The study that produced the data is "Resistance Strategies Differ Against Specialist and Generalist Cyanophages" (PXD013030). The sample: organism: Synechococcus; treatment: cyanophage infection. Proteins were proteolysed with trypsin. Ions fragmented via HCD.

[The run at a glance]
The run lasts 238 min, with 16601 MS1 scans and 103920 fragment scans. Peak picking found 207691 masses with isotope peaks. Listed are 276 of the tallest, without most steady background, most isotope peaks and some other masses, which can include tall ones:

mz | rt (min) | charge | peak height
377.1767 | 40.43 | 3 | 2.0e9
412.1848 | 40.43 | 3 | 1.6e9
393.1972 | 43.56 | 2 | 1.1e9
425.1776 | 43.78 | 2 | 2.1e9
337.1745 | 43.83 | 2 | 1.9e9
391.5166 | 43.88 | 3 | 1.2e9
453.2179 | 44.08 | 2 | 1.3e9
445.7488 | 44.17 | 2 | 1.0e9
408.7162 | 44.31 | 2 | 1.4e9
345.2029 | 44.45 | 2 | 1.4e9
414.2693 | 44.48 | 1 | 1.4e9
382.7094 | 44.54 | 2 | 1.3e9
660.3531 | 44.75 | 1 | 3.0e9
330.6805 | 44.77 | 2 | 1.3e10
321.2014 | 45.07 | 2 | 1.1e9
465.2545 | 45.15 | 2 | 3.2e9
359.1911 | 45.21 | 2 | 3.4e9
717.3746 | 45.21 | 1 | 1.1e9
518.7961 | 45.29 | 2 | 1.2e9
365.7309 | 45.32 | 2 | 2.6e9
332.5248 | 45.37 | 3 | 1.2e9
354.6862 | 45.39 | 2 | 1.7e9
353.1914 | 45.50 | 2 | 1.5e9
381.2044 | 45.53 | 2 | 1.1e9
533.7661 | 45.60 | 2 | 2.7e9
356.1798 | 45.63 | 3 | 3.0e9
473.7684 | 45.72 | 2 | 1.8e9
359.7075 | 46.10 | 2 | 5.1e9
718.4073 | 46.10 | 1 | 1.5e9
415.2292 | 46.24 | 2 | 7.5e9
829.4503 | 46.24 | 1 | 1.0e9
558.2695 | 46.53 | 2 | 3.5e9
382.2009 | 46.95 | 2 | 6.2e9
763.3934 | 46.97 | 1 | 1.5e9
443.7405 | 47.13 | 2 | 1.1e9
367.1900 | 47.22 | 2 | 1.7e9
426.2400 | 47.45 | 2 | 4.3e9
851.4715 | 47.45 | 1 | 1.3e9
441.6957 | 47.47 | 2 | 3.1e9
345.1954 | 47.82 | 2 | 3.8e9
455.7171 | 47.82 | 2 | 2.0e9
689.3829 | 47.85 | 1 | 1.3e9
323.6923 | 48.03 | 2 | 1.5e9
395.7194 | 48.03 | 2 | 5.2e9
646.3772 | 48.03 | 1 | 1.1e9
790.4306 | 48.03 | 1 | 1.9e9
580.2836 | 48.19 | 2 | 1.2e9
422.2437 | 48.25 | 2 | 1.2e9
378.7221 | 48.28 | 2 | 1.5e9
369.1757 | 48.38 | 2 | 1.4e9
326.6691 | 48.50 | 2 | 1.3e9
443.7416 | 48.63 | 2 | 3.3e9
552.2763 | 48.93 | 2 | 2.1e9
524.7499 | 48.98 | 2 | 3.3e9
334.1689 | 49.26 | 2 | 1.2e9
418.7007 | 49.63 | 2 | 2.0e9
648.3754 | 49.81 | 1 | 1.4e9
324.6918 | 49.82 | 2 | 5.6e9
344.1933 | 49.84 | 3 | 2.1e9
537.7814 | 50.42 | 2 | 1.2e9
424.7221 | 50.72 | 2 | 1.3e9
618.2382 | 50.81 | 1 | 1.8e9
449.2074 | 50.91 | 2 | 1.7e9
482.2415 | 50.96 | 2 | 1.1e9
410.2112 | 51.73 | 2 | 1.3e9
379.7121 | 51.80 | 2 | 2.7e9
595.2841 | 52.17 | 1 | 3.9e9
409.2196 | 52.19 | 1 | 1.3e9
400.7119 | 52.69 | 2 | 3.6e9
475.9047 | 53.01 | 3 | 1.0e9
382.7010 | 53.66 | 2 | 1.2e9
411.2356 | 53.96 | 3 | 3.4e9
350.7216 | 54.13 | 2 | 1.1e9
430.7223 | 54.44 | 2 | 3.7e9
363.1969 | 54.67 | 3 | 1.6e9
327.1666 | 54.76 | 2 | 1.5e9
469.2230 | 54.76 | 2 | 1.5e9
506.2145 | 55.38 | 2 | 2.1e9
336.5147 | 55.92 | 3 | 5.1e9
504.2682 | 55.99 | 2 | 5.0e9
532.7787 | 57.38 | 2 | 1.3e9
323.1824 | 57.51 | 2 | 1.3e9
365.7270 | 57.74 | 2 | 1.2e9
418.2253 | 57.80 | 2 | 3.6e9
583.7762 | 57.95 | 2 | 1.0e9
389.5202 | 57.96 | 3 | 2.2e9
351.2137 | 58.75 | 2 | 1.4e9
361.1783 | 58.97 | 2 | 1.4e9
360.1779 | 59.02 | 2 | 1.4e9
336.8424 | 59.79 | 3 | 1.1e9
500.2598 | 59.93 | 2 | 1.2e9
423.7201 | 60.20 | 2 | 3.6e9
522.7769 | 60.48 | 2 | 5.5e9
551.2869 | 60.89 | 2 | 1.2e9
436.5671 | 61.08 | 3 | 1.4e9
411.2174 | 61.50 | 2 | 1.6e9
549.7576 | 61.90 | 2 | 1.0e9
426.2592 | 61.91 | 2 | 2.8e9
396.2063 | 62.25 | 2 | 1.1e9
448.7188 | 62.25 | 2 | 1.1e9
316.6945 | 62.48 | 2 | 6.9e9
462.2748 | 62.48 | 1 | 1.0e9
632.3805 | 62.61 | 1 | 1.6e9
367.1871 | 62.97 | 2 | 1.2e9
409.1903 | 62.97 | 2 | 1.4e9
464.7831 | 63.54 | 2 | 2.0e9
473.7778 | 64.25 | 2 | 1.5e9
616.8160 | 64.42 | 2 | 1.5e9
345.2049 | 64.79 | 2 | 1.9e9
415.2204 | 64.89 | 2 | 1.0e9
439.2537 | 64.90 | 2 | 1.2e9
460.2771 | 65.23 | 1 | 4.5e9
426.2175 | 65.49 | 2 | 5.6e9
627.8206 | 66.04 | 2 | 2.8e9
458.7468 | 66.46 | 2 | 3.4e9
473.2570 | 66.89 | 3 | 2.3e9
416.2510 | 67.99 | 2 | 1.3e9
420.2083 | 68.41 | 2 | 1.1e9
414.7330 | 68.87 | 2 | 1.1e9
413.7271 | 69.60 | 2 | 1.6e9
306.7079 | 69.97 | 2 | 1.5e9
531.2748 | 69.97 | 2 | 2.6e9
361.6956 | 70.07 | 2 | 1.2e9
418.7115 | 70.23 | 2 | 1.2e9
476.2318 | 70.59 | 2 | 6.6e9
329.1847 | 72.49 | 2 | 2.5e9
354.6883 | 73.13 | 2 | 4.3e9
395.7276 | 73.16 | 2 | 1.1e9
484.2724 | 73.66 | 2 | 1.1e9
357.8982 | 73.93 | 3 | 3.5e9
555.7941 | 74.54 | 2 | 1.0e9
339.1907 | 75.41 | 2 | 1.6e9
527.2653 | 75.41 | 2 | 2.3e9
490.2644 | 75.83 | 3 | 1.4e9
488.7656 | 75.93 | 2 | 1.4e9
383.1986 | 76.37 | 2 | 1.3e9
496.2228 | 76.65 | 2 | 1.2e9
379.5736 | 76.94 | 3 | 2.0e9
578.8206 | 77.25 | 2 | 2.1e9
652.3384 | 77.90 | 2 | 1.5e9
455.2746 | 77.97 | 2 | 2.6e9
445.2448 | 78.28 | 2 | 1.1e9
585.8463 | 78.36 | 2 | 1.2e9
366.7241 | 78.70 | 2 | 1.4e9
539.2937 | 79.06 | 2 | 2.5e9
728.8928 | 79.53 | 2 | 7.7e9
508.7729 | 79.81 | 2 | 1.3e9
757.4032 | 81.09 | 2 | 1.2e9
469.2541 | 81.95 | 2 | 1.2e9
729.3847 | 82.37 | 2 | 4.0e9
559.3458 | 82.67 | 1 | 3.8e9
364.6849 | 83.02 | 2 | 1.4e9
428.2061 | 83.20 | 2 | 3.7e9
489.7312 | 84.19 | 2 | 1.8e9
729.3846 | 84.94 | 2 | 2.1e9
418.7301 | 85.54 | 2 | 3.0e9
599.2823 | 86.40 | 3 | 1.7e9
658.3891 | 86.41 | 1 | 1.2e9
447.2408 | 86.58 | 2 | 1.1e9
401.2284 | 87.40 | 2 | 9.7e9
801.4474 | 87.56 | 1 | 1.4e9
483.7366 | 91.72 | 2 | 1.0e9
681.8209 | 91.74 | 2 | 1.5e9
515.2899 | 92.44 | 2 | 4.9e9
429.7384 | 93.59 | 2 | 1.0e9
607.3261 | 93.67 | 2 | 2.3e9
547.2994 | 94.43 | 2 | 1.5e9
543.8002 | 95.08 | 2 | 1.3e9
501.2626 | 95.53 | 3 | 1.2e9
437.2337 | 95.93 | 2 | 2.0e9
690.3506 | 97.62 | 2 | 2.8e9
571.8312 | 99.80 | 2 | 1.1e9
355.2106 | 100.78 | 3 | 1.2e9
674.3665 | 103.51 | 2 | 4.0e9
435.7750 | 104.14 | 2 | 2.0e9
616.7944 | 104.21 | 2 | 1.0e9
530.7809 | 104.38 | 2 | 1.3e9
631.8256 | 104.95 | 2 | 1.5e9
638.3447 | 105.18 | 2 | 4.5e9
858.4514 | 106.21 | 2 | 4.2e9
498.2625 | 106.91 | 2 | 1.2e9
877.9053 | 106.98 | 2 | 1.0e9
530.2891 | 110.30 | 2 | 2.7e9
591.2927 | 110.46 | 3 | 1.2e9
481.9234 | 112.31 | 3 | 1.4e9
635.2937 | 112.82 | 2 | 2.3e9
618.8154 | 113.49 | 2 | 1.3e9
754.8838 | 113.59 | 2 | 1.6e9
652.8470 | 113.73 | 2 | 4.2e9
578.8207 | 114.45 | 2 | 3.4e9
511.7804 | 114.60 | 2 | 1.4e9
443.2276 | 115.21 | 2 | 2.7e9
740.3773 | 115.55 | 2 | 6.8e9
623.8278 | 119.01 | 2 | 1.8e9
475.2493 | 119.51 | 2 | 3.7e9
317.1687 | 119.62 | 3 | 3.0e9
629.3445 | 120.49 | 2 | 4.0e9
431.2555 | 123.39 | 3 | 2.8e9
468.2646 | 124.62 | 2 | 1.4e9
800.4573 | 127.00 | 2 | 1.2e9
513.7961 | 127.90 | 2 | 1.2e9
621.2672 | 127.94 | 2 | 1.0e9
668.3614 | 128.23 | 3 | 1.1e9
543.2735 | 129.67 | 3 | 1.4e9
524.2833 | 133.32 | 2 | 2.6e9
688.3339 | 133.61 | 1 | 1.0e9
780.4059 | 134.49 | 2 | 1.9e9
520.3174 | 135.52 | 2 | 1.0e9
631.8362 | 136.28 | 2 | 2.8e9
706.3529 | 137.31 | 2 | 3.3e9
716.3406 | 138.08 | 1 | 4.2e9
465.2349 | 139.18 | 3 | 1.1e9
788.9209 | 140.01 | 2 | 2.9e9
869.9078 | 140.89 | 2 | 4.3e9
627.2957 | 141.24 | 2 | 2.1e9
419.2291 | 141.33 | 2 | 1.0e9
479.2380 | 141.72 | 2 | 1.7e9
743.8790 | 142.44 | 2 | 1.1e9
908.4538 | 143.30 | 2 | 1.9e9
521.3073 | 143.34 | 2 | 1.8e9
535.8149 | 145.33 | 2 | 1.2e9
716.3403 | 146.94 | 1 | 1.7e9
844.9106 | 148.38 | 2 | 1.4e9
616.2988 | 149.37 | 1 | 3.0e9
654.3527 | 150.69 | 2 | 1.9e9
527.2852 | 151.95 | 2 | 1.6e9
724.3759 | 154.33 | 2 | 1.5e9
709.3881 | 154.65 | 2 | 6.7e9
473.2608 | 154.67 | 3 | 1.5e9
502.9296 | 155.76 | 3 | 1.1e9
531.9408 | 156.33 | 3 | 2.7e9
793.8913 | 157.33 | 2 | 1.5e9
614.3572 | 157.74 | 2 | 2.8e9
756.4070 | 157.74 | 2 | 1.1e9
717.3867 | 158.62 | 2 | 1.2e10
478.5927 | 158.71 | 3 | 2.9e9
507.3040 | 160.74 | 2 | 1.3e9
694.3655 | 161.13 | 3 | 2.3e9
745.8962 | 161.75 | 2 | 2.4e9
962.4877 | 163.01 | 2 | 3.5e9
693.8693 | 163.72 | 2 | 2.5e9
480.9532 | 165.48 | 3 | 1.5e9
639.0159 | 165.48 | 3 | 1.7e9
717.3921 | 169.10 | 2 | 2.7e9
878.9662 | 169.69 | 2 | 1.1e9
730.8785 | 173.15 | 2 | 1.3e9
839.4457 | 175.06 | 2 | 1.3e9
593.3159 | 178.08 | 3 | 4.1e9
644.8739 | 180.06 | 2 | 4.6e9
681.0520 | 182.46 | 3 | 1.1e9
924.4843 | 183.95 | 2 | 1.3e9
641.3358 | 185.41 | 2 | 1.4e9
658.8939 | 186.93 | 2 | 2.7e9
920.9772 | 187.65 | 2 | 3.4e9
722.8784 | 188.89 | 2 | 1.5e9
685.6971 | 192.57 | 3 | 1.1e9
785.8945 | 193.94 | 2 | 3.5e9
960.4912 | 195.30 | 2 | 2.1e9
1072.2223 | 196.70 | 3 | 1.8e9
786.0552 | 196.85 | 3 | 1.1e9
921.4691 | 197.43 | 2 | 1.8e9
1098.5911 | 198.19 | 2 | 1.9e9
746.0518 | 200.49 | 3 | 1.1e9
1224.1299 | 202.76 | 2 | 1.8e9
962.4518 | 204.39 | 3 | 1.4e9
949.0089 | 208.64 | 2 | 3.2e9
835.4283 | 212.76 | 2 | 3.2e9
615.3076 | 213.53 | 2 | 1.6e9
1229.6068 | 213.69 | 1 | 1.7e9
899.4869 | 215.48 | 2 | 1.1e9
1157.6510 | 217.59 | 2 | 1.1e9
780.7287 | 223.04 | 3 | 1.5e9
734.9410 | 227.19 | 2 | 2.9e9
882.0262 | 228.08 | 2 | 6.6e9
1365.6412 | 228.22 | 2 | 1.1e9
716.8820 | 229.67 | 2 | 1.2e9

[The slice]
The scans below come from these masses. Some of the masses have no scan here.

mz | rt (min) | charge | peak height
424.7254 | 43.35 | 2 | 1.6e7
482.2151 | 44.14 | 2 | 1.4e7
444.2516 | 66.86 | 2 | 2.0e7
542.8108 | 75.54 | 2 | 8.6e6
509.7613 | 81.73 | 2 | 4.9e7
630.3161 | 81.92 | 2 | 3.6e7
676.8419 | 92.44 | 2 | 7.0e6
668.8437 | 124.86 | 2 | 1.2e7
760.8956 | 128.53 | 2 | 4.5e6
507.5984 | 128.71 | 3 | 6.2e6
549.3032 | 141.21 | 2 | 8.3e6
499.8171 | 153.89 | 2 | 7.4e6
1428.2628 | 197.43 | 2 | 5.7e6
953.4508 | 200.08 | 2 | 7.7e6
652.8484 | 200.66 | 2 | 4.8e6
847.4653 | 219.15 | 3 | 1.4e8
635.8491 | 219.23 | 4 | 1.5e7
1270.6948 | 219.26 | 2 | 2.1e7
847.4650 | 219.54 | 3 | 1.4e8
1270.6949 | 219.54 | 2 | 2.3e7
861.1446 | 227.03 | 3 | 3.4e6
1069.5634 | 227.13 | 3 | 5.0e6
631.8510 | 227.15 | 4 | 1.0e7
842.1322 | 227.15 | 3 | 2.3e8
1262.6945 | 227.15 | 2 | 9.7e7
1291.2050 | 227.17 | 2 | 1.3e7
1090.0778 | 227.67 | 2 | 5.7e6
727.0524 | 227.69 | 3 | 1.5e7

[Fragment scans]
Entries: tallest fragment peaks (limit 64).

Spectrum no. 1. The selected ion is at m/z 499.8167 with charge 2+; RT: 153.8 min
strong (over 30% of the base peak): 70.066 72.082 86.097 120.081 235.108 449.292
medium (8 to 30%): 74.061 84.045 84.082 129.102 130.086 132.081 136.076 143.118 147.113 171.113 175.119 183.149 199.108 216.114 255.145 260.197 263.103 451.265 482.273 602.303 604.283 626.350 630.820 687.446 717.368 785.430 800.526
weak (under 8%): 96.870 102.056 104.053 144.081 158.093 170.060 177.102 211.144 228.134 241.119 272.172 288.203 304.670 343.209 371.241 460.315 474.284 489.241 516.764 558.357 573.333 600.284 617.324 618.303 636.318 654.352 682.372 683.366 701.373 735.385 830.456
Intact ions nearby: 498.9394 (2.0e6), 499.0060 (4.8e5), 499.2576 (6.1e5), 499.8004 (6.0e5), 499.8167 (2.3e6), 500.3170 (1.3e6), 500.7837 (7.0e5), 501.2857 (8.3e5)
Ions assigned:
  147.113 y1
  260.197 y2
  460.315 y4
  687.446 y6
  800.526 y7
  449.292 y8^2
  199.108 b2
  626.350 b6
  129.102 y1-H2O
  130.086 y1-NH3
  74.061 a1
  171.113 a2
  70.066 imm. P
  84.082 imm. K-NH3
  86.097 imm. L/I
Interpretation: TPLNISILK (confident, 99%)

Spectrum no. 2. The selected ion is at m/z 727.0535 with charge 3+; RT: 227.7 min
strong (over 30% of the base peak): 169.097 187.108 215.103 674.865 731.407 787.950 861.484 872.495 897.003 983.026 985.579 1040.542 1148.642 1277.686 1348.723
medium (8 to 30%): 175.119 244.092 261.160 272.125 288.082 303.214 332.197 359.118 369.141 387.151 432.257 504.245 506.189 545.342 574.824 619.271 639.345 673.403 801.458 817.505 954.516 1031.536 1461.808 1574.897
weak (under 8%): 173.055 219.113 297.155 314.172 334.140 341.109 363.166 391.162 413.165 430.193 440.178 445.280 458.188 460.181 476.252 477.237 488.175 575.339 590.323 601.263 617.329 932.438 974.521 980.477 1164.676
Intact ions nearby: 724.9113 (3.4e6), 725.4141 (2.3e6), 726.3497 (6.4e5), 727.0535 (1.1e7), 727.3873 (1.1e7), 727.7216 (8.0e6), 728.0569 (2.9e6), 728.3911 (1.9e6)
Ions assigned:
  175.119 y1
  303.214 y2
  432.257 y3
  545.342 y4
  673.403 y5
  801.458 y6
  872.495 y7
  985.579 y8
  1148.642 y9
  574.824 y9^2
  1277.686 y10
  639.345 y10^2
  1348.723 y11
  674.865 y11^2
  1461.808 y12
  731.407 y12^2
  1574.897 y13
  787.950 y13^2
  861.484 y14^2
  897.003 y15^2
  954.516 y16^2
  983.026 y17^2
  1040.542 y18^2
  215.103 b2
  272.125 b3
  387.151 b4
  458.188 b5
  974.521 y17-NH3^2
  1031.536 y18-H2O^2
  369.141 b4-H2O
  440.178 b5-H2O
  187.108 a2
  430.193 a5
  173.055 DG internal
  219.113 AF internal
  244.092 GDA internal
  261.160 FL internal
  288.082 DGD internal
  314.172 LAE internal
  332.197 AFL internal
  334.140 DAF internal
  359.118 DGDA internal
  391.162 GDAF internal
  445.280 AFLL internal
  476.252 YIAQ internal
  477.237 LAEY internal
Interpretation: VDGDAFLLAEYIAQQLEKR (confident, 99%)

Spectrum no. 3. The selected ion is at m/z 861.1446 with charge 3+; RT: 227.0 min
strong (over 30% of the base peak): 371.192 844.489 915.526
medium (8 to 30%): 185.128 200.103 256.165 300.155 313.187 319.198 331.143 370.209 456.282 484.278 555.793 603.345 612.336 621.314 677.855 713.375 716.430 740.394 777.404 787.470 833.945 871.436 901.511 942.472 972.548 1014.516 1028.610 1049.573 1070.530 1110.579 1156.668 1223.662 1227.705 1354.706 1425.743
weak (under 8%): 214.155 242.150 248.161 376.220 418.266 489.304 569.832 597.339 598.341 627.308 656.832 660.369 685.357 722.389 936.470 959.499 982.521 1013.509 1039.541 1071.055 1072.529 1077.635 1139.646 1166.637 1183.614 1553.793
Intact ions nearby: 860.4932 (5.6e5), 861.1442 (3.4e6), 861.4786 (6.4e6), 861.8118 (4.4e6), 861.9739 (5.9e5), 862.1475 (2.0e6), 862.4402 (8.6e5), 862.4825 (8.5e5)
Ions assigned:
  248.161 y2
  319.198 y3
  418.266 y4
  489.304 y5
  603.345 y6
  716.430 y7
  787.470 y8
  844.489 y9
  915.526 y10
  1028.610 y11
  1156.668 y12
  1227.705 y13
  1049.573 y20^2
  185.128 b2
  256.165 b3
  371.192 b4
  484.278 b5
  982.521 b9
  1110.579 b10
  555.793 b10^2
  1223.662 b11
  612.336 b11^2
  1354.706 b12
  677.855 b12^2
  1425.743 b13
  713.375 b13^2
  1553.793 b14
  777.404 b14^2
  833.945 b15^2
  1139.646 y12-NH3
  569.832 y12-H2O^2
  456.282 a5
  200.103 AQ internal
  214.155 QL-CO internal
  242.150 QL internal
  300.155 IAD internal
  313.187 AQI internal
  331.143 MAQ internal
  370.209 PSK[Carbamidomethyl] internal
  627.308 PSK[Carbamidomethyl]EQ internal
  740.394 PSK[Carbamidomethyl]EQL internal
Interpretation: AIADLPSK[Carbamidomethyl]EQLMAQIAGAINAVATK (tentative, 55%) / AIADLPSKE[Carbamidomethyl]QLMAQIAGAINAVATK (doubtful, 15%)
The doubt is over which residue is modified.

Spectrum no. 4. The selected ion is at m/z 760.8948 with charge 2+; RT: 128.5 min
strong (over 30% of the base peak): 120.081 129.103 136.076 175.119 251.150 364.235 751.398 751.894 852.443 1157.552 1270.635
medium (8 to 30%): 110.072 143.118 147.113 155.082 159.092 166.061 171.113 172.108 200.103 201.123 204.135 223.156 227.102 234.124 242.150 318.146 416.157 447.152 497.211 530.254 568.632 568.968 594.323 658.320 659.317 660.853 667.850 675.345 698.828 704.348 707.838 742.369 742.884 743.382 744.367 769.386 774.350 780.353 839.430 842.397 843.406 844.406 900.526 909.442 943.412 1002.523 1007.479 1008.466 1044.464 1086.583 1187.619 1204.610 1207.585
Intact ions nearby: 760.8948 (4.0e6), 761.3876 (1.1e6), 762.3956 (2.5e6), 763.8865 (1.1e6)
Ions assigned:
  147.113 y1
  780.353 y7
  943.412 y8
  1044.464 y9
  1157.552 y10
  1270.635 y11
  704.348 y12^2
  251.150 b2
  364.235 b3
  129.103 y1-H2O
  223.156 a2
  751.894 precursor-H2O^2
  110.072 imm. H
  136.076 imm. Y
Interpretation: IHLLTYSGISC[Carbamidomethyl]EK (confident, 99%)

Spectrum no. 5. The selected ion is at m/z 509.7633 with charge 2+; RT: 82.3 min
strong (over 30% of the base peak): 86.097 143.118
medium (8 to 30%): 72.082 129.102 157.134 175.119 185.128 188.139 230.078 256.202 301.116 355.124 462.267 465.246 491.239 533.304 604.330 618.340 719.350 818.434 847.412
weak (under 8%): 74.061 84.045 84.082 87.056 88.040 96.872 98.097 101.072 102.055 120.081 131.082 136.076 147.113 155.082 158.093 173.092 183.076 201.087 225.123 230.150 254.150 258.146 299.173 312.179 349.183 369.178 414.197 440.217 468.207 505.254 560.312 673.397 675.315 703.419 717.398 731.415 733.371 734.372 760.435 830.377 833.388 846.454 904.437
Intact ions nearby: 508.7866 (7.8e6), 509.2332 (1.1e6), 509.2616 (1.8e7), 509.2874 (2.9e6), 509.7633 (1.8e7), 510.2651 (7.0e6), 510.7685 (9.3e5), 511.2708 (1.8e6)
Ions assigned:
  175.119 y1
  349.183 y3
  462.267 y4
  533.304 y5
  703.419 y7
  818.434 y8
  201.087 b2
  158.093 y1-NH3
  183.076 b2-H2O
  355.124 b4-H2O
  468.207 b5-H2O
  102.055 a1
  173.092 a2
  84.045 imm. E-H2O
  86.097 imm. L/I
  88.040 imm. D
Interpretation: EADGLALSSR (confident, 99%)

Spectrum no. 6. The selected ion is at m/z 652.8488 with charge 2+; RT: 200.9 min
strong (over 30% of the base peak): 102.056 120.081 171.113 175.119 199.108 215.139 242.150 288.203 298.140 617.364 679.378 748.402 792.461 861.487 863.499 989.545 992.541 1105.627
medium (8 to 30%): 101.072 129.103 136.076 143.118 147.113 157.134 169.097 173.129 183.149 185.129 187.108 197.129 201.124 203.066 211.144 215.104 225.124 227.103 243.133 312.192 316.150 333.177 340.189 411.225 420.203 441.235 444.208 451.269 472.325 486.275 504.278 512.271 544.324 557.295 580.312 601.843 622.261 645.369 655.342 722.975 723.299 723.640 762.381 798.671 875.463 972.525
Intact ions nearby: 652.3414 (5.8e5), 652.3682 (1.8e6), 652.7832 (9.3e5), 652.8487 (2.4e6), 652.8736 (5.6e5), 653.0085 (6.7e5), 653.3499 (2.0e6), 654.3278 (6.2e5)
Ions assigned:
  175.119 y1
  288.203 y2
  504.278 y4
  617.364 y5
  748.402 y6
  861.487 y7
  989.545 y8
  203.066 b2
  316.150 b3
  444.208 b4
  557.295 b5
  972.525 y8-NH3
  298.140 b3-H2O
  486.275 LQLM internal
  101.072 imm. Q
Interpretation: DSLQLMLTDLR (confident, 99%)

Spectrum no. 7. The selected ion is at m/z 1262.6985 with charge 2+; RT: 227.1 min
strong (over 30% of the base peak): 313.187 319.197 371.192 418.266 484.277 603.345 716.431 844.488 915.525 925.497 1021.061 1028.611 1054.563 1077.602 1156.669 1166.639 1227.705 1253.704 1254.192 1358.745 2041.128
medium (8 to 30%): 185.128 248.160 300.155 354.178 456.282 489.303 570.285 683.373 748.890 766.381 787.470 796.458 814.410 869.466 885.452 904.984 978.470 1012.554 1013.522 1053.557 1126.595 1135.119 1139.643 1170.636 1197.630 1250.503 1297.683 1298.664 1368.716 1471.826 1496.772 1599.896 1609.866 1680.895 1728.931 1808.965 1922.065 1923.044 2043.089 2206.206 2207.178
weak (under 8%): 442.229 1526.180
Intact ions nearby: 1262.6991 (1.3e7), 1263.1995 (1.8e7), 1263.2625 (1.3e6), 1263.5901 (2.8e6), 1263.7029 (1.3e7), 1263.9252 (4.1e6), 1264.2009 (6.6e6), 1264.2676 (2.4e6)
Ions assigned:
  248.160 y2
  319.197 y3
  418.266 y4
  489.303 y5
  603.345 y6
  716.431 y7
  787.470 y8
  844.488 y9
  915.525 y10
  1028.611 y11
  1156.669 y12
  1227.705 y13
  1358.745 y14
  1471.826 y15
  1599.896 y16
  1728.931 y17
  2041.128 y20
  1021.061 y20^2
  1077.602 y21^2
  1135.119 y22^2
  1170.636 y23^2
  185.128 b2
  371.192 b4
  484.277 b5
  796.458 b8
  925.497 b9
  1053.557 b10
  1166.639 b11
  1297.683 b12
  1368.716 b13
  1496.772 b14
  748.890 b14^2
  1609.866 b15
  1680.895 b16
  869.466 b17^2
  1808.965 b18
  904.984 b18^2
  2206.206 b22
  1139.643 y12-NH3
  1012.554 y20-NH3^2
  1126.595 y22-NH3^2
  456.282 a5
  1254.192 precursor-NH3^2
  300.155 IAD internal
  313.187 PSK internal
  442.229 PSKE internal
  570.285 PSKEQ internal
  683.373 PSKEQL internal
Interpretation: AIADLPSKEQLMAQIAGAINAVATK (confident, 99%)

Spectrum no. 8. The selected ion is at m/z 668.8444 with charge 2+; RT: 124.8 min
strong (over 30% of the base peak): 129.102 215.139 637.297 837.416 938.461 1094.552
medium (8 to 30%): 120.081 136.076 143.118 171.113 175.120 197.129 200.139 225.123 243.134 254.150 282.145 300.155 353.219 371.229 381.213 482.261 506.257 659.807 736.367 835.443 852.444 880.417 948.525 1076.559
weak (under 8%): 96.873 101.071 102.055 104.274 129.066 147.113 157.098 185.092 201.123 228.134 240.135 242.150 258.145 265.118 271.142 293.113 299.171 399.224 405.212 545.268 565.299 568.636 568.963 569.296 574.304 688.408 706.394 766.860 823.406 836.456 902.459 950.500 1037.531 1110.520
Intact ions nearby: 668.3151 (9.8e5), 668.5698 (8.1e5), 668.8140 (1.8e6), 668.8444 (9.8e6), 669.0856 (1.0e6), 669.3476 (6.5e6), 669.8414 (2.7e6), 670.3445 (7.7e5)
Ions assigned:
  175.120 y1
  405.212 y3
  506.257 y4
  637.297 y5
  736.367 y6
  837.416 y7
  938.461 y8
  1037.531 y9
  1094.552 y10
  243.134 b2
  300.155 b3
  399.224 b4
  225.123 b2-H2O
  282.145 b3-H2O
  381.213 b4-H2O
  482.261 b5-H2O
  102.055 a1
  215.139 a2
  371.229 a4
  129.102 GV-CO internal
  143.118 IG-CO internal
  157.098 GV internal
  171.113 IG internal
  201.123 VT internal
  240.135 GVT-H2O internal
  258.145 GVT internal
Interpretation: EIGVTTVMTTER (confident, 99%)

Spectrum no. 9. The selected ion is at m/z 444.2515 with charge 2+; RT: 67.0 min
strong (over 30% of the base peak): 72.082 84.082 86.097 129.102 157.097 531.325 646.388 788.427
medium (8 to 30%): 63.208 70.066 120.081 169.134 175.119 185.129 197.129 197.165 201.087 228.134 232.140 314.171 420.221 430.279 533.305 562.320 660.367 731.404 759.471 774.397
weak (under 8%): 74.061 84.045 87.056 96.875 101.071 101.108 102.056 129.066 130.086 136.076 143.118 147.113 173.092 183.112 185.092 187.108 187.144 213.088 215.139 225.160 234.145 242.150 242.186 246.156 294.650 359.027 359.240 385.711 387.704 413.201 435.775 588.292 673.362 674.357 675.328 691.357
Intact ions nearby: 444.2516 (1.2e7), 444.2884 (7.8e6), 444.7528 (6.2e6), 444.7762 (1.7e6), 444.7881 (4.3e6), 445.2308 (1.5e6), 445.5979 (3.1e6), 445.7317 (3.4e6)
Ions assigned:
  175.119 y1
  246.156 y2
  359.240 y3
  430.279 y4
  531.325 y5
  660.367 y6
  731.404 y7
  788.427 y8
  157.097 b2
  228.134 b3
  385.711 y8-H2O^2
  129.102 a2
  101.071 GA-CO internal
  129.066 GA internal
  173.092 TA internal
  185.129 AL internal
  201.087 AE internal
  72.082 imm. V
  74.061 imm. T
  84.045 imm. E-H2O
  86.097 imm. L/I
  102.056 imm. E
Interpretation: VGAETALAR (confident, 99%)
Apparently also in the isolation window: KLILSASR (2+), giving b2 242.186, y4 420.221, y5 533.305, y6 646.388, y7 759.471

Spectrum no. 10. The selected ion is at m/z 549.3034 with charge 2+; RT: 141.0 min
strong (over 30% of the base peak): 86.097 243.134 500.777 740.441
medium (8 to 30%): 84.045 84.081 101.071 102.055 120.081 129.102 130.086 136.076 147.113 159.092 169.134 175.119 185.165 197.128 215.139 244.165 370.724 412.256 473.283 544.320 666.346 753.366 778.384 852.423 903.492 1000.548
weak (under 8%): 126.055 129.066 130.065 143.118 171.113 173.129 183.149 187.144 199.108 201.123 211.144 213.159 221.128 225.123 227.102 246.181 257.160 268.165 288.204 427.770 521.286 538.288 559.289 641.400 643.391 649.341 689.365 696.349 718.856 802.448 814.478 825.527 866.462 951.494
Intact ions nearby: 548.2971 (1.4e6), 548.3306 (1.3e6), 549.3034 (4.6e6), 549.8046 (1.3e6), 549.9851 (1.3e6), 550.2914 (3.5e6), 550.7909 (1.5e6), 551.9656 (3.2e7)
Ions assigned:
  147.113 y1
  246.181 y2
  689.365 y5
  802.448 y6
  903.492 y7
  1000.548 y8
  500.777 y8^2
  538.288 b5
  666.346 b6
  852.423 b7
  951.494 b8
  129.102 y1-H2O
  130.086 y1-NH3
  268.165 a3
  84.045 imm. E-H2O
  84.081 imm. K-NH3
  86.097 imm. L/I
  101.071 imm. Q
  102.055 imm. E
  159.092 imm. W
Interpretation: PPTIEQWVK (confident, 99%)

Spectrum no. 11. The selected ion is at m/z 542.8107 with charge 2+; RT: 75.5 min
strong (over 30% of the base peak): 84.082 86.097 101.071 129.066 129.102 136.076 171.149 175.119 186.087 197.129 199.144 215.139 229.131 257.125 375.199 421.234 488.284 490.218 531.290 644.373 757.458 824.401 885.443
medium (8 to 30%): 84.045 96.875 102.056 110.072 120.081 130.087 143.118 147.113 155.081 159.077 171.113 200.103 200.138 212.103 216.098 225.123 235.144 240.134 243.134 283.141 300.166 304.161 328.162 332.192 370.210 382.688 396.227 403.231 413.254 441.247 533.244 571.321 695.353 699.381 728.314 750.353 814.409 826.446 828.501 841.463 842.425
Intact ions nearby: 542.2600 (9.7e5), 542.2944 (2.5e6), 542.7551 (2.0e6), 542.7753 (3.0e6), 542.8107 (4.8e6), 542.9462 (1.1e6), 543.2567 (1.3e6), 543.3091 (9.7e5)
Ions assigned:
  147.113 y1
  332.192 y3
  403.231 y4
  531.290 y5
  644.373 y6
  757.458 y7
  828.501 y8
  129.066 b2
  186.087 b3
  257.125 b4
  328.162 b5
  441.247 b6
  129.102 y1-H2O
  130.087 y1-NH3
  200.138 y2-H2O
  101.071 a2
  229.131 a4
  300.166 a5
  413.254 a6
  200.103 GAA internal
  84.045 imm. Q-NH3
  84.082 imm. K-NH3
  86.097 imm. L/I
Interpretation: AGGAALIQANAK (confident, 99%)

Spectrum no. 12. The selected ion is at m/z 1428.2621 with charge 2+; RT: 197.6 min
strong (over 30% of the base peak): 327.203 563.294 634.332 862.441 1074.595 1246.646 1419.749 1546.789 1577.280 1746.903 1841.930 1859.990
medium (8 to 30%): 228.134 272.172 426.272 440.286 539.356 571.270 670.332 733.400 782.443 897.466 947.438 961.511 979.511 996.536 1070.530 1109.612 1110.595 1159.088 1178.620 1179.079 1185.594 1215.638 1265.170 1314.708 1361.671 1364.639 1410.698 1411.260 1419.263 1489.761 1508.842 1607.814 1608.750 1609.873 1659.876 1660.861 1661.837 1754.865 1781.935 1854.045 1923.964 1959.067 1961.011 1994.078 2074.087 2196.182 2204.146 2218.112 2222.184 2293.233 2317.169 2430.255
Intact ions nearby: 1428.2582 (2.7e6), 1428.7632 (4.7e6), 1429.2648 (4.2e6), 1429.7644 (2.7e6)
Ions assigned:
  563.294 y5
  634.332 y6
  733.400 y7
  862.441 y8
  961.511 y9
  1074.595 y10
  1246.646 y12
  1361.671 y13
  1489.761 y14
  1546.789 y15
  1659.876 y16
  1746.903 y17
  1859.990 y18
  1959.067 y19
  2074.087 y20
  2317.169 y22
  1159.088 y22^2
  2430.255 y23
  1215.638 y23^2
  1265.170 y24^2
  1314.708 y25^2
  228.134 b2
  327.203 b3
  426.272 b4
  539.356 b5
  782.443 b7
  897.466 b8
  996.536 b9
  1109.612 b10
  1609.873 b15
  1781.935 b17
  1994.078 b19
  2222.184 b21
  2293.233 b22
  979.511 b9-NH3
  1419.263 precursor-H2O^2
  1419.749 precursor-NH3^2
  440.286 QVVL internal
Interpretation: VQVVLNEDVLSLGKDGDLVEVAPGYAR (confident, 99%)

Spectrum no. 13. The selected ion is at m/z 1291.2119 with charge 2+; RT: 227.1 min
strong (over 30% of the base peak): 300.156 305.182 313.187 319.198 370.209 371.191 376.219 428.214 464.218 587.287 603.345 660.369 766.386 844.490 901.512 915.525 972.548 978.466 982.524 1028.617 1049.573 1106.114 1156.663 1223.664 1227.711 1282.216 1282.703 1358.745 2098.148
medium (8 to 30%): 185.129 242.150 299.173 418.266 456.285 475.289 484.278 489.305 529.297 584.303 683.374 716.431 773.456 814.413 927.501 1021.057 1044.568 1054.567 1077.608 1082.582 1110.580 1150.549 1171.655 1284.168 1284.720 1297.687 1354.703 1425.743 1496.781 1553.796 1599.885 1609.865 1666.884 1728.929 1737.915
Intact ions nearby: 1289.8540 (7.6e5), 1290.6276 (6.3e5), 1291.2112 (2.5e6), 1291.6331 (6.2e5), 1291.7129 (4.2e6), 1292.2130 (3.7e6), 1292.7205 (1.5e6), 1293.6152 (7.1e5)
Relative to scan 7, the neutral mass is about 57.03 Da heavier. Shared peaks include that scan's y9, y10, y11, y12, y13, y14, y16 and y17. Moved by the same mass: that scan's b9 to 982.524, b10 to 1110.580, b11 to 1223.664, b12 to 1354.703, b13 to 1425.743.
Ions assigned:
  319.198 y3
  418.266 y4
  489.305 y5
  603.345 y6
  716.431 y7
  844.490 y9
  915.525 y10
  1028.617 y11
  1156.663 y12
  1227.711 y13
  1358.745 y14
  1599.885 y16
  1728.929 y17
  2098.148 y20
  1049.573 y20^2
  1106.114 y21^2
  185.129 b2
  371.191 b4
  484.278 b5
  982.524 b9
  1110.580 b10
  1223.664 b11
  1354.703 b12
  1425.743 b13
  1553.796 b14
  1666.884 b15
  1737.915 b16
  1082.582 b21^2
  456.285 a5
  1282.216 precursor-H2O^2
  1282.703 precursor-NH3^2
  242.150 QL internal
  299.173 AIN internal
  300.156 IAD internal
  313.187 AQI internal
  370.209 PSK[Carbamidomethyl] internal
Interpretation: AIADLPSK[Carbamidomethyl]EQLMAQIAGAINAVATK (leaning, 65%)

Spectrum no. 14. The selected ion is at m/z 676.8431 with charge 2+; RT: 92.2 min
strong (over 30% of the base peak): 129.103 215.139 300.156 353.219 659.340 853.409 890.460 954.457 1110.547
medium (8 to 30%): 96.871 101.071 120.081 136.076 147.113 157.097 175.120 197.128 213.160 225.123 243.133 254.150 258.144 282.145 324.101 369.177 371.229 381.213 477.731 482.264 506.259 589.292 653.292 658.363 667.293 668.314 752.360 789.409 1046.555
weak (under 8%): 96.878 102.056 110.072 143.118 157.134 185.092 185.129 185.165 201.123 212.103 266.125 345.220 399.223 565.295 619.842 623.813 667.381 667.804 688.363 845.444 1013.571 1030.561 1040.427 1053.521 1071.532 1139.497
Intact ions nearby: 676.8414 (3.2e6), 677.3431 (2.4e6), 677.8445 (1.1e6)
Against scan 8, this peptide measures about 16.00 Da heavier. The peaks in common include that scan's b2, b3, b4, y1 and y4. Shifted by that mass: that scan's y5 to 653.292, y6 to 752.360, y7 to 853.409, y8 to 954.457, y9 to 1053.521.
Ions assigned:
  175.120 y1
  506.259 y4
  653.292 y5
  752.360 y6
  853.409 y7
  954.457 y8
  477.731 y8^2
  1053.521 y9
  1110.547 y10
  243.133 b2
  300.156 b3
  399.223 b4
  589.292 y5-CH4SO
  688.363 y6-CH4SO
  789.409 y7-CH4SO
  890.460 y8-CH4SO
  1046.555 y10-CH4SO
  225.123 b2-H2O
  282.145 b3-H2O
  381.213 b4-H2O
  482.264 b5-H2O
  102.056 a1
  215.139 a2
  371.229 a4
  129.103 GV-CO internal
  157.097 GV internal
  201.123 VT internal
  258.144 GVT internal
Interpretation: EIGVTTVM[Oxidation]TTER (confident, 99%)

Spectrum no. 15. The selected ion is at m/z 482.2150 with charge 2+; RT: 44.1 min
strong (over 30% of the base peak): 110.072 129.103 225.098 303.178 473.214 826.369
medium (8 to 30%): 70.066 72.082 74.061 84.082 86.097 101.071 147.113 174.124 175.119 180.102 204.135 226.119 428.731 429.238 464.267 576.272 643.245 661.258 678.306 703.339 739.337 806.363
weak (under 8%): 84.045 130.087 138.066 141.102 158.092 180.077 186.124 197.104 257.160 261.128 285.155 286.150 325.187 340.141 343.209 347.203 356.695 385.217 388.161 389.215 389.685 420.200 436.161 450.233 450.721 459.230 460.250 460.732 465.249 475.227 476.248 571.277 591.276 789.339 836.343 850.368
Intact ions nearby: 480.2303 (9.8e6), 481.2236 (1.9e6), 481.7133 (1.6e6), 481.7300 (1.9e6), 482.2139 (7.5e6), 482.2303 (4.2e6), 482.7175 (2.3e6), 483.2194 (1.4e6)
Ions assigned:
  175.119 y1
  303.178 y2
  475.227 y4
  576.272 y5
  739.337 y6
  826.369 y7
  225.098 b2
  388.161 b3
  661.258 b6
  158.092 y1-NH3
  286.150 y2-NH3
  643.245 b6-H2O
  197.104 a2
  473.214 precursor-H2O^2
  74.061 imm. T
  84.045 imm. Q-NH3
  101.071 imm. Q
  110.072 imm. H
Interpretation: HSYTGDQR (fairly confident, 90%)

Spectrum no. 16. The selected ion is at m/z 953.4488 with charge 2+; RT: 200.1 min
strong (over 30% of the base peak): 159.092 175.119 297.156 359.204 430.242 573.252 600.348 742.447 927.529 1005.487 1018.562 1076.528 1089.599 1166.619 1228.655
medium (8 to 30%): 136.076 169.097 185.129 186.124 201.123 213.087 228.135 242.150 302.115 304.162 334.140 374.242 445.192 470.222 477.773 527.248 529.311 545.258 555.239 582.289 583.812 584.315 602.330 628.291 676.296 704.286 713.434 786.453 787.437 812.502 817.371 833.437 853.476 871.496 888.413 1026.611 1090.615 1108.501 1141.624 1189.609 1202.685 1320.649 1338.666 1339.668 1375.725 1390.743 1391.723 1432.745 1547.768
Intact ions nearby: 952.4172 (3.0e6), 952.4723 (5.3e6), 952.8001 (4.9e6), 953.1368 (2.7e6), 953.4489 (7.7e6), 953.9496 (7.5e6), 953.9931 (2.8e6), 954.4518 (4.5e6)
Ions assigned:
  175.119 y1
  359.204 y3
  430.242 y4
  529.311 y5
  600.348 y6
  713.434 y7
  812.502 y8
  927.529 y9
  1141.624 y11
  1228.655 y12
  1375.725 y13
  1432.745 y14
  1547.768 y15
  242.150 AVA internal
  159.092 imm. W
Interpretation: GDWDGFSDVDVLAVAPSR (fairly confident, 90%)

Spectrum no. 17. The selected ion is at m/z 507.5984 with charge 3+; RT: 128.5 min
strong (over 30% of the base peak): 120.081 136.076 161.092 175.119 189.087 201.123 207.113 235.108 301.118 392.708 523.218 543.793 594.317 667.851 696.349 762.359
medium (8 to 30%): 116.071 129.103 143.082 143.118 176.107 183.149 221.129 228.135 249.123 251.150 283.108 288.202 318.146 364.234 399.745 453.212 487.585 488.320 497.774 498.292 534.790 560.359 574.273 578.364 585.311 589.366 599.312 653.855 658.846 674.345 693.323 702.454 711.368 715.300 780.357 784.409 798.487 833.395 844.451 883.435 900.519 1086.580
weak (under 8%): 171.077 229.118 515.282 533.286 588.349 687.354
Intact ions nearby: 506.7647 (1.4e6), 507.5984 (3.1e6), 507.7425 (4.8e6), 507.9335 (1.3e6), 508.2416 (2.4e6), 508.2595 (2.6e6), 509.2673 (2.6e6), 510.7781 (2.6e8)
The same neutral mass as scan 4, at another charge and at about the same time. Shared peaks include scan 4's b2, b3 and y7.
Ions assigned:
  523.218 y4
  693.323 y6
  780.357 y7
  251.150 b2
  364.234 b3
  578.364 b5
  129.103 y1-H2O
  560.359 b5-H2O
  136.076 imm. Y
Interpretation: IHLLTYSGISC[Carbamidomethyl]EK (confident, 99%)

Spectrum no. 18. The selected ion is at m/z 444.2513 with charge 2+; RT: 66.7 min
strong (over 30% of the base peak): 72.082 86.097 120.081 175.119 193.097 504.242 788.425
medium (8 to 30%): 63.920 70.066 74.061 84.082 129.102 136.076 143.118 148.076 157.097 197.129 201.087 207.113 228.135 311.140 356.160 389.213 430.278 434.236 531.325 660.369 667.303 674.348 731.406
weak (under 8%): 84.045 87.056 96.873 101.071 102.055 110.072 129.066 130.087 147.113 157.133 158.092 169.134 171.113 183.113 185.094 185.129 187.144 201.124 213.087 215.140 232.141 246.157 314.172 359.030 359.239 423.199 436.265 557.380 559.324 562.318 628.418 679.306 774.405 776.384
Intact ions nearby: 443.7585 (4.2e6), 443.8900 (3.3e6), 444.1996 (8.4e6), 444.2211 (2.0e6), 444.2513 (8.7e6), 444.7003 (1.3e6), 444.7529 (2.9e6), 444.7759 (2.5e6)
Same precursor as scan 9 and at about the same time. The peaks in common include scan 9's y1, y2, y3, y4, y5, y6, y7 and y8.
Ions assigned:
  175.119 y1
  246.157 y2
  359.239 y3
  430.278 y4
  531.325 y5
  660.369 y6
  731.406 y7
  788.425 y8
  157.097 b2
  228.135 b3
  158.092 y1-NH3
  129.102 a2
  101.071 GA-CO internal
  129.066 GA internal
  157.133 AL-CO internal
  185.129 AL internal
  201.087 AE internal
  72.082 imm. V
  74.061 imm. T
  84.045 imm. E-H2O
  86.097 imm. L/I
  102.055 imm. E
Interpretation: VGAETALAR (confident, 99%)

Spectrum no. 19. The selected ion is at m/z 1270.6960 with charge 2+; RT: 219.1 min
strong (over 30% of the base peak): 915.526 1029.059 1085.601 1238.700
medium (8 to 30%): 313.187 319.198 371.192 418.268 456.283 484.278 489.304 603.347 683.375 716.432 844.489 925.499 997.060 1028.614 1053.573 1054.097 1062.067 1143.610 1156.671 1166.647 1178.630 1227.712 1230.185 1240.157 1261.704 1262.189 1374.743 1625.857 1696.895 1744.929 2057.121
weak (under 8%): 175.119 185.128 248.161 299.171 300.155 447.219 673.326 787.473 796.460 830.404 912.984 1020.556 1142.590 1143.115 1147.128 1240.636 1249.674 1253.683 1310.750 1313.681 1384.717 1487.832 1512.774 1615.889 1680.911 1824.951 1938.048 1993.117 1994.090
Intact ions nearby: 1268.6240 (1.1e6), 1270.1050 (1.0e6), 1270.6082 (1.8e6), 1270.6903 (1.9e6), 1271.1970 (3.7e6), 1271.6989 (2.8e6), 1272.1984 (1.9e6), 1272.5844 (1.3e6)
Relative to scan 7, the neutral mass is about 15.99 Da heavier. The peaks in common include that scan's y6, y7, y8, y9, y10, y11, y12 and y13. Shifted by that mass: that scan's b12 to 1313.681, b13 to 1384.717, b14 to 1512.774, b15 to 1625.857, b16 to 1696.895.
Ions assigned:
  248.161 y2
  319.198 y3
  418.268 y4
  489.304 y5
  603.347 y6
  716.432 y7
  787.473 y8
  844.489 y9
  915.526 y10
  1028.614 y11
  1156.671 y12
  1227.712 y13
  1374.743 y14
  1487.832 y15
  1615.889 y16
  1744.929 y17
  2057.121 y20
  1029.059 y20^2
  1085.601 y21^2
  1143.115 y22^2
  1178.630 y23^2
  185.128 b2
  371.192 b4
  484.278 b5
  796.460 b8
  925.499 b9
  1166.647 b11
  1313.681 b12
  1384.717 b13
  1512.774 b14
  1625.857 b15
  1696.895 b16
  1824.951 b18
  912.984 b18^2
  1938.048 b19
  1062.067 b21^2
  1147.128 b23^2
  1310.750 y14-CH4SO
  1993.117 y20-CH4SO
  997.060 y20-CH4SO^2
  1020.556 y20-NH3^2
  1249.674 b12-CH4SO
  456.283 a5
  1238.700 precursor-CH4SO^2
  1262.189 precursor-NH3^2
  299.171 AIN internal
  300.155 IAD internal
  313.187 PSK internal
  683.375 PSKEQL internal
  1143.610 y22^2 isotope
Interpretation: AIADLPSKEQLM[Oxidation]AQIAGAINAVATK (confident, 99%)

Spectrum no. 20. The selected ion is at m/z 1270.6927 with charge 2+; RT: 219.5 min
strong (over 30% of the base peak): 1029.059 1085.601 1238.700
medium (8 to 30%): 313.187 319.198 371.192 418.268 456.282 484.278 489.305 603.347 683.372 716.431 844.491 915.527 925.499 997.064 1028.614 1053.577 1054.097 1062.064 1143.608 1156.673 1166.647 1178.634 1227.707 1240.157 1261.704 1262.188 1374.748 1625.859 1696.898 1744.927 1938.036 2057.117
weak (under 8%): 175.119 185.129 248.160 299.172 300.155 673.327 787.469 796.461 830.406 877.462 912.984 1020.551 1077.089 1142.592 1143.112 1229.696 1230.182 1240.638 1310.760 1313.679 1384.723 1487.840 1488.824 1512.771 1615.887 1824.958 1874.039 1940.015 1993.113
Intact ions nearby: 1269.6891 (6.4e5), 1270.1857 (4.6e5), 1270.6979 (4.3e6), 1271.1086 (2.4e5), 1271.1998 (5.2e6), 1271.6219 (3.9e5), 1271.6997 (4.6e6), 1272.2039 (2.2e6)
The same precursor as scan 19 and at about the same time. The peaks in common include scan 19's y15, y16, y17, y20, y20^2, y21^2, y22^2 and y23^2.
Ions assigned:
  248.160 y2
  319.198 y3
  418.268 y4
  489.305 y5
  603.347 y6
  716.431 y7
  787.469 y8
  844.491 y9
  915.527 y10
  1028.614 y11
  1156.673 y12
  1227.707 y13
  1374.748 y14
  1487.840 y15
  1615.887 y16
  1744.927 y17
  2057.117 y20
  1029.059 y20^2
  1085.601 y21^2
  1143.112 y22^2
  1178.634 y23^2
  185.129 b2
  371.192 b4
  484.278 b5
  796.461 b8
  925.499 b9
  1166.647 b11
  1313.679 b12
  1384.723 b13
  1512.771 b14
  1625.859 b15
  1696.898 b16
  877.462 b17^2
  1824.958 b18
  912.984 b18^2
  1938.036 b19
  1062.064 b21^2
  1993.113 y20-CH4SO
  997.064 y20-CH4SO^2
  1020.551 y20-NH3^2
  1077.089 y21-NH3^2
  1874.039 b19-CH4SO
  456.282 a5
  1238.700 precursor-CH4SO^2
  1262.188 precursor-NH3^2
  299.172 AIN internal
  300.155 IAD internal
  313.187 PSK internal
  683.372 PSKEQL internal
  1143.608 y22^2 isotope
Interpretation: AIADLPSKEQLM[Oxidation]AQIAGAINAVATK (confident, 99%)

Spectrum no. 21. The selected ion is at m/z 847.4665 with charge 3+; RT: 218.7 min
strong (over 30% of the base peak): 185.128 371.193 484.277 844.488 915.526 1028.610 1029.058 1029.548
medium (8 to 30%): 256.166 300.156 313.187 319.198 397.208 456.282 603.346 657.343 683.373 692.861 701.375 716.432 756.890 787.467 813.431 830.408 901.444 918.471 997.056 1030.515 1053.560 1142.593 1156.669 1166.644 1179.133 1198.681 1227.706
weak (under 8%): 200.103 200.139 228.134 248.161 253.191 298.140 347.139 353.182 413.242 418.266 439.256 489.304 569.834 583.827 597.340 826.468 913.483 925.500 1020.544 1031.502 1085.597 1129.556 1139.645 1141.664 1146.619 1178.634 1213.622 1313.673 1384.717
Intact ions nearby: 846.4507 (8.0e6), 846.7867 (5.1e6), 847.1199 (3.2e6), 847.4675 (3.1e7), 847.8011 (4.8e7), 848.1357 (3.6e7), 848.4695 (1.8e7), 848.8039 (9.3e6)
Same neutral mass as scan 19, at another charge and at about the same time. The peaks in common include scan 19's y9, y10, y11, y12, y13, y20^2, y21^2 and y23^2.
Ions assigned:
  248.161 y2
  319.198 y3
  418.266 y4
  489.304 y5
  603.346 y6
  716.432 y7
  787.467 y8
  844.488 y9
  915.526 y10
  1028.610 y11
  1156.669 y12
  1227.706 y13
  1029.058 y20^2
  1085.597 y21^2
  1178.634 y23^2
  185.128 b2
  256.166 b3
  371.193 b4
  484.277 b5
  925.500 b9
  1053.560 b10
  1166.644 b11
  583.827 b11^2
  1313.673 b12
  657.343 b12^2
  1384.717 b13
  692.861 b13^2
  756.890 b14^2
  813.431 b15^2
  1139.645 y12-NH3
  569.834 y12-H2O^2
  997.056 y20-CH4SO^2
  1020.544 y20-NH3^2
  353.182 b4-H2O
  456.282 a5
  200.103 AQ internal
  200.139 IN-CO internal
  228.134 IN internal
  300.156 IAD internal
  313.187 PSK internal
  347.139 M[Oxidation]AQ internal
  397.208 ADLP internal
  413.242 IADL internal
  683.373 PSKEQL internal
  1179.133 y23^2 isotope
Interpretation: AIADLPSKEQLM[Oxidation]AQIAGAINAVATK (confident, 99%)

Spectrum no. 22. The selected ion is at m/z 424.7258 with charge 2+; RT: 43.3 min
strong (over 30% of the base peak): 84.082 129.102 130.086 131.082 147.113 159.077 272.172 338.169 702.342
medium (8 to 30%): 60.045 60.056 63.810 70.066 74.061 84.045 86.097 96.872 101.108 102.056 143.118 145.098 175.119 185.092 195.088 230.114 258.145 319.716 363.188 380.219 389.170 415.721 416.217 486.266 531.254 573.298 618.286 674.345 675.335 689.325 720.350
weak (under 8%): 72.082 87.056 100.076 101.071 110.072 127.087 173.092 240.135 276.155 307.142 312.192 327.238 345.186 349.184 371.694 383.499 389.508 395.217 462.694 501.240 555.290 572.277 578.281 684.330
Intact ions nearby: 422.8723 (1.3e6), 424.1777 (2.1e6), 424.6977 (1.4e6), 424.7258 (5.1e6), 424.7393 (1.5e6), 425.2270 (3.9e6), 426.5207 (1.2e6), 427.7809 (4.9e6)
Ions assigned:
  147.113 y1
  276.155 y2
  363.188 y3
  486.266 b4
  573.298 b5
  702.342 b6
  129.102 y1-H2O
  130.086 y1-NH3
  258.145 y2-H2O
  555.290 b5-H2O
  684.330 b6-H2O
  674.345 a6
  415.721 precursor-H2O^2
  416.217 precursor-NH3^2
  60.045 imm. S
  84.045 imm. E-H2O
  84.082 imm. K-NH3
  86.097 imm. L/I
  101.108 imm. K
  102.056 imm. E
Interpretation: RLSESEK (tentative, 40%)

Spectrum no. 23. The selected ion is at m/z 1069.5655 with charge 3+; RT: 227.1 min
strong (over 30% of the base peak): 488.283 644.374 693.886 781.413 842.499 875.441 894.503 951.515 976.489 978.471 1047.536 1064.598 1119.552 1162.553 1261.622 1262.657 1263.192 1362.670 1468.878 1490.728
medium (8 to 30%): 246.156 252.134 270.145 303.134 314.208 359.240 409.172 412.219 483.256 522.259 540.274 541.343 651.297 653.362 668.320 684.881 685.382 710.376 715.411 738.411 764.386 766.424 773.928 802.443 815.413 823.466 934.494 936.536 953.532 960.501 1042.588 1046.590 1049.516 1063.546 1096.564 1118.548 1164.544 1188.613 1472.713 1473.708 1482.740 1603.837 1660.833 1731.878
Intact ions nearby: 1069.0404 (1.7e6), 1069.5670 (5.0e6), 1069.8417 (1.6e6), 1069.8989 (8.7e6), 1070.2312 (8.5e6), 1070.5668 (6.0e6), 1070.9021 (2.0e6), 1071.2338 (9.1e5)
Ions assigned:
  246.156 y2
  359.240 y3
  488.283 y4
  644.374 y6
  715.411 y7
  875.441 y8
  976.489 y9
  1162.553 y11
  1261.622 y12
  1362.670 y13
  1490.728 y14
  1660.833 y16
  1731.878 y17
  668.320 b6
  781.413 b7
  951.515 b9
  1064.598 b10
  1472.713 y14-H2O
  1473.708 y14-NH3
  409.172 b4-NH3
  522.259 b5-NH3
  651.297 b6-NH3
  764.386 b7-NH3
  934.494 b9-NH3
  1046.590 b10-H2O
  1603.837 precursor^2
  252.134 PAT-H2O internal
  270.145 PAT internal
  412.219 PATAA internal
  483.256 PATAAA internal
Interpretation: QPEALELIGLPATAAAGLQTVDATC[Carbamidomethyl]AGVELAR (confident, 99%)

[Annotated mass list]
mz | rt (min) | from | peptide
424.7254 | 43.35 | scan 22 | RLSESEK (only a guess)
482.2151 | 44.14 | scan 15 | HSYTGDQR
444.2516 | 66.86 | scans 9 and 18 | VGAETALAR
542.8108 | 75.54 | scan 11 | AGGAALIQANAK
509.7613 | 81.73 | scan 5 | EADGLALSSR
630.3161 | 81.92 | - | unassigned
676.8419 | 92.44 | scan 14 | EIGVTTVM[Oxidation]TTER
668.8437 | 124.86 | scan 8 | EIGVTTVMTTER
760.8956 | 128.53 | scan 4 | IHLLTYSGISC[Carbamidomethyl]EK
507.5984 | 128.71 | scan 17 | IHLLTYSGISC[Carbamidomethyl]EK
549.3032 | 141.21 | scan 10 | PPTIEQWVK
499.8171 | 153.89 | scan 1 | TPLNISILK
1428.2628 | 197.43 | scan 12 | VQVVLNEDVLSLGKDGDLVEVAPGYAR
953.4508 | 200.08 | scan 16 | GDWDGFSDVDVLAVAPSR
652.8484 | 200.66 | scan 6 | DSLQLMLTDLR
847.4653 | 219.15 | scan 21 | AIADLPSKEQLM[Oxidation]AQIAGAINAVATK
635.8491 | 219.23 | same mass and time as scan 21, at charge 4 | AIADLPSKEQLM[Oxidation]AQIAGAINAVATK
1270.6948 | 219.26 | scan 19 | AIADLPSKEQLM[Oxidation]AQIAGAINAVATK
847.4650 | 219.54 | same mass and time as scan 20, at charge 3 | AIADLPSKEQLM[Oxidation]AQIAGAINAVATK
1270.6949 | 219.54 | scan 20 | AIADLPSKEQLM[Oxidation]AQIAGAINAVATK
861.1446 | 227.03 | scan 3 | AIADLPSK[Carbamidomethyl]EQLMAQIAGAINAVATK (uncertain)
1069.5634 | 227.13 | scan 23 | QPEALELIGLPATAAAGLQTVDATC[Carbamidomethyl]AGVELAR
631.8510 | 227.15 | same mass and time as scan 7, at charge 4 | AIADLPSKEQLMAQIAGAINAVATK
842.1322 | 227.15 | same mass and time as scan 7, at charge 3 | AIADLPSKEQLMAQIAGAINAVATK
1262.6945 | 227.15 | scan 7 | AIADLPSKEQLMAQIAGAINAVATK
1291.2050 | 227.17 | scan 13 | AIADLPSK[Carbamidomethyl]EQLMAQIAGAINAVATK (uncertain)
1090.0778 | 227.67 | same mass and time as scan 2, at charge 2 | VDGDAFLLAEYIAQQLEKR
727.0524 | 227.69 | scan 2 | VDGDAFLLAEYIAQQLEKR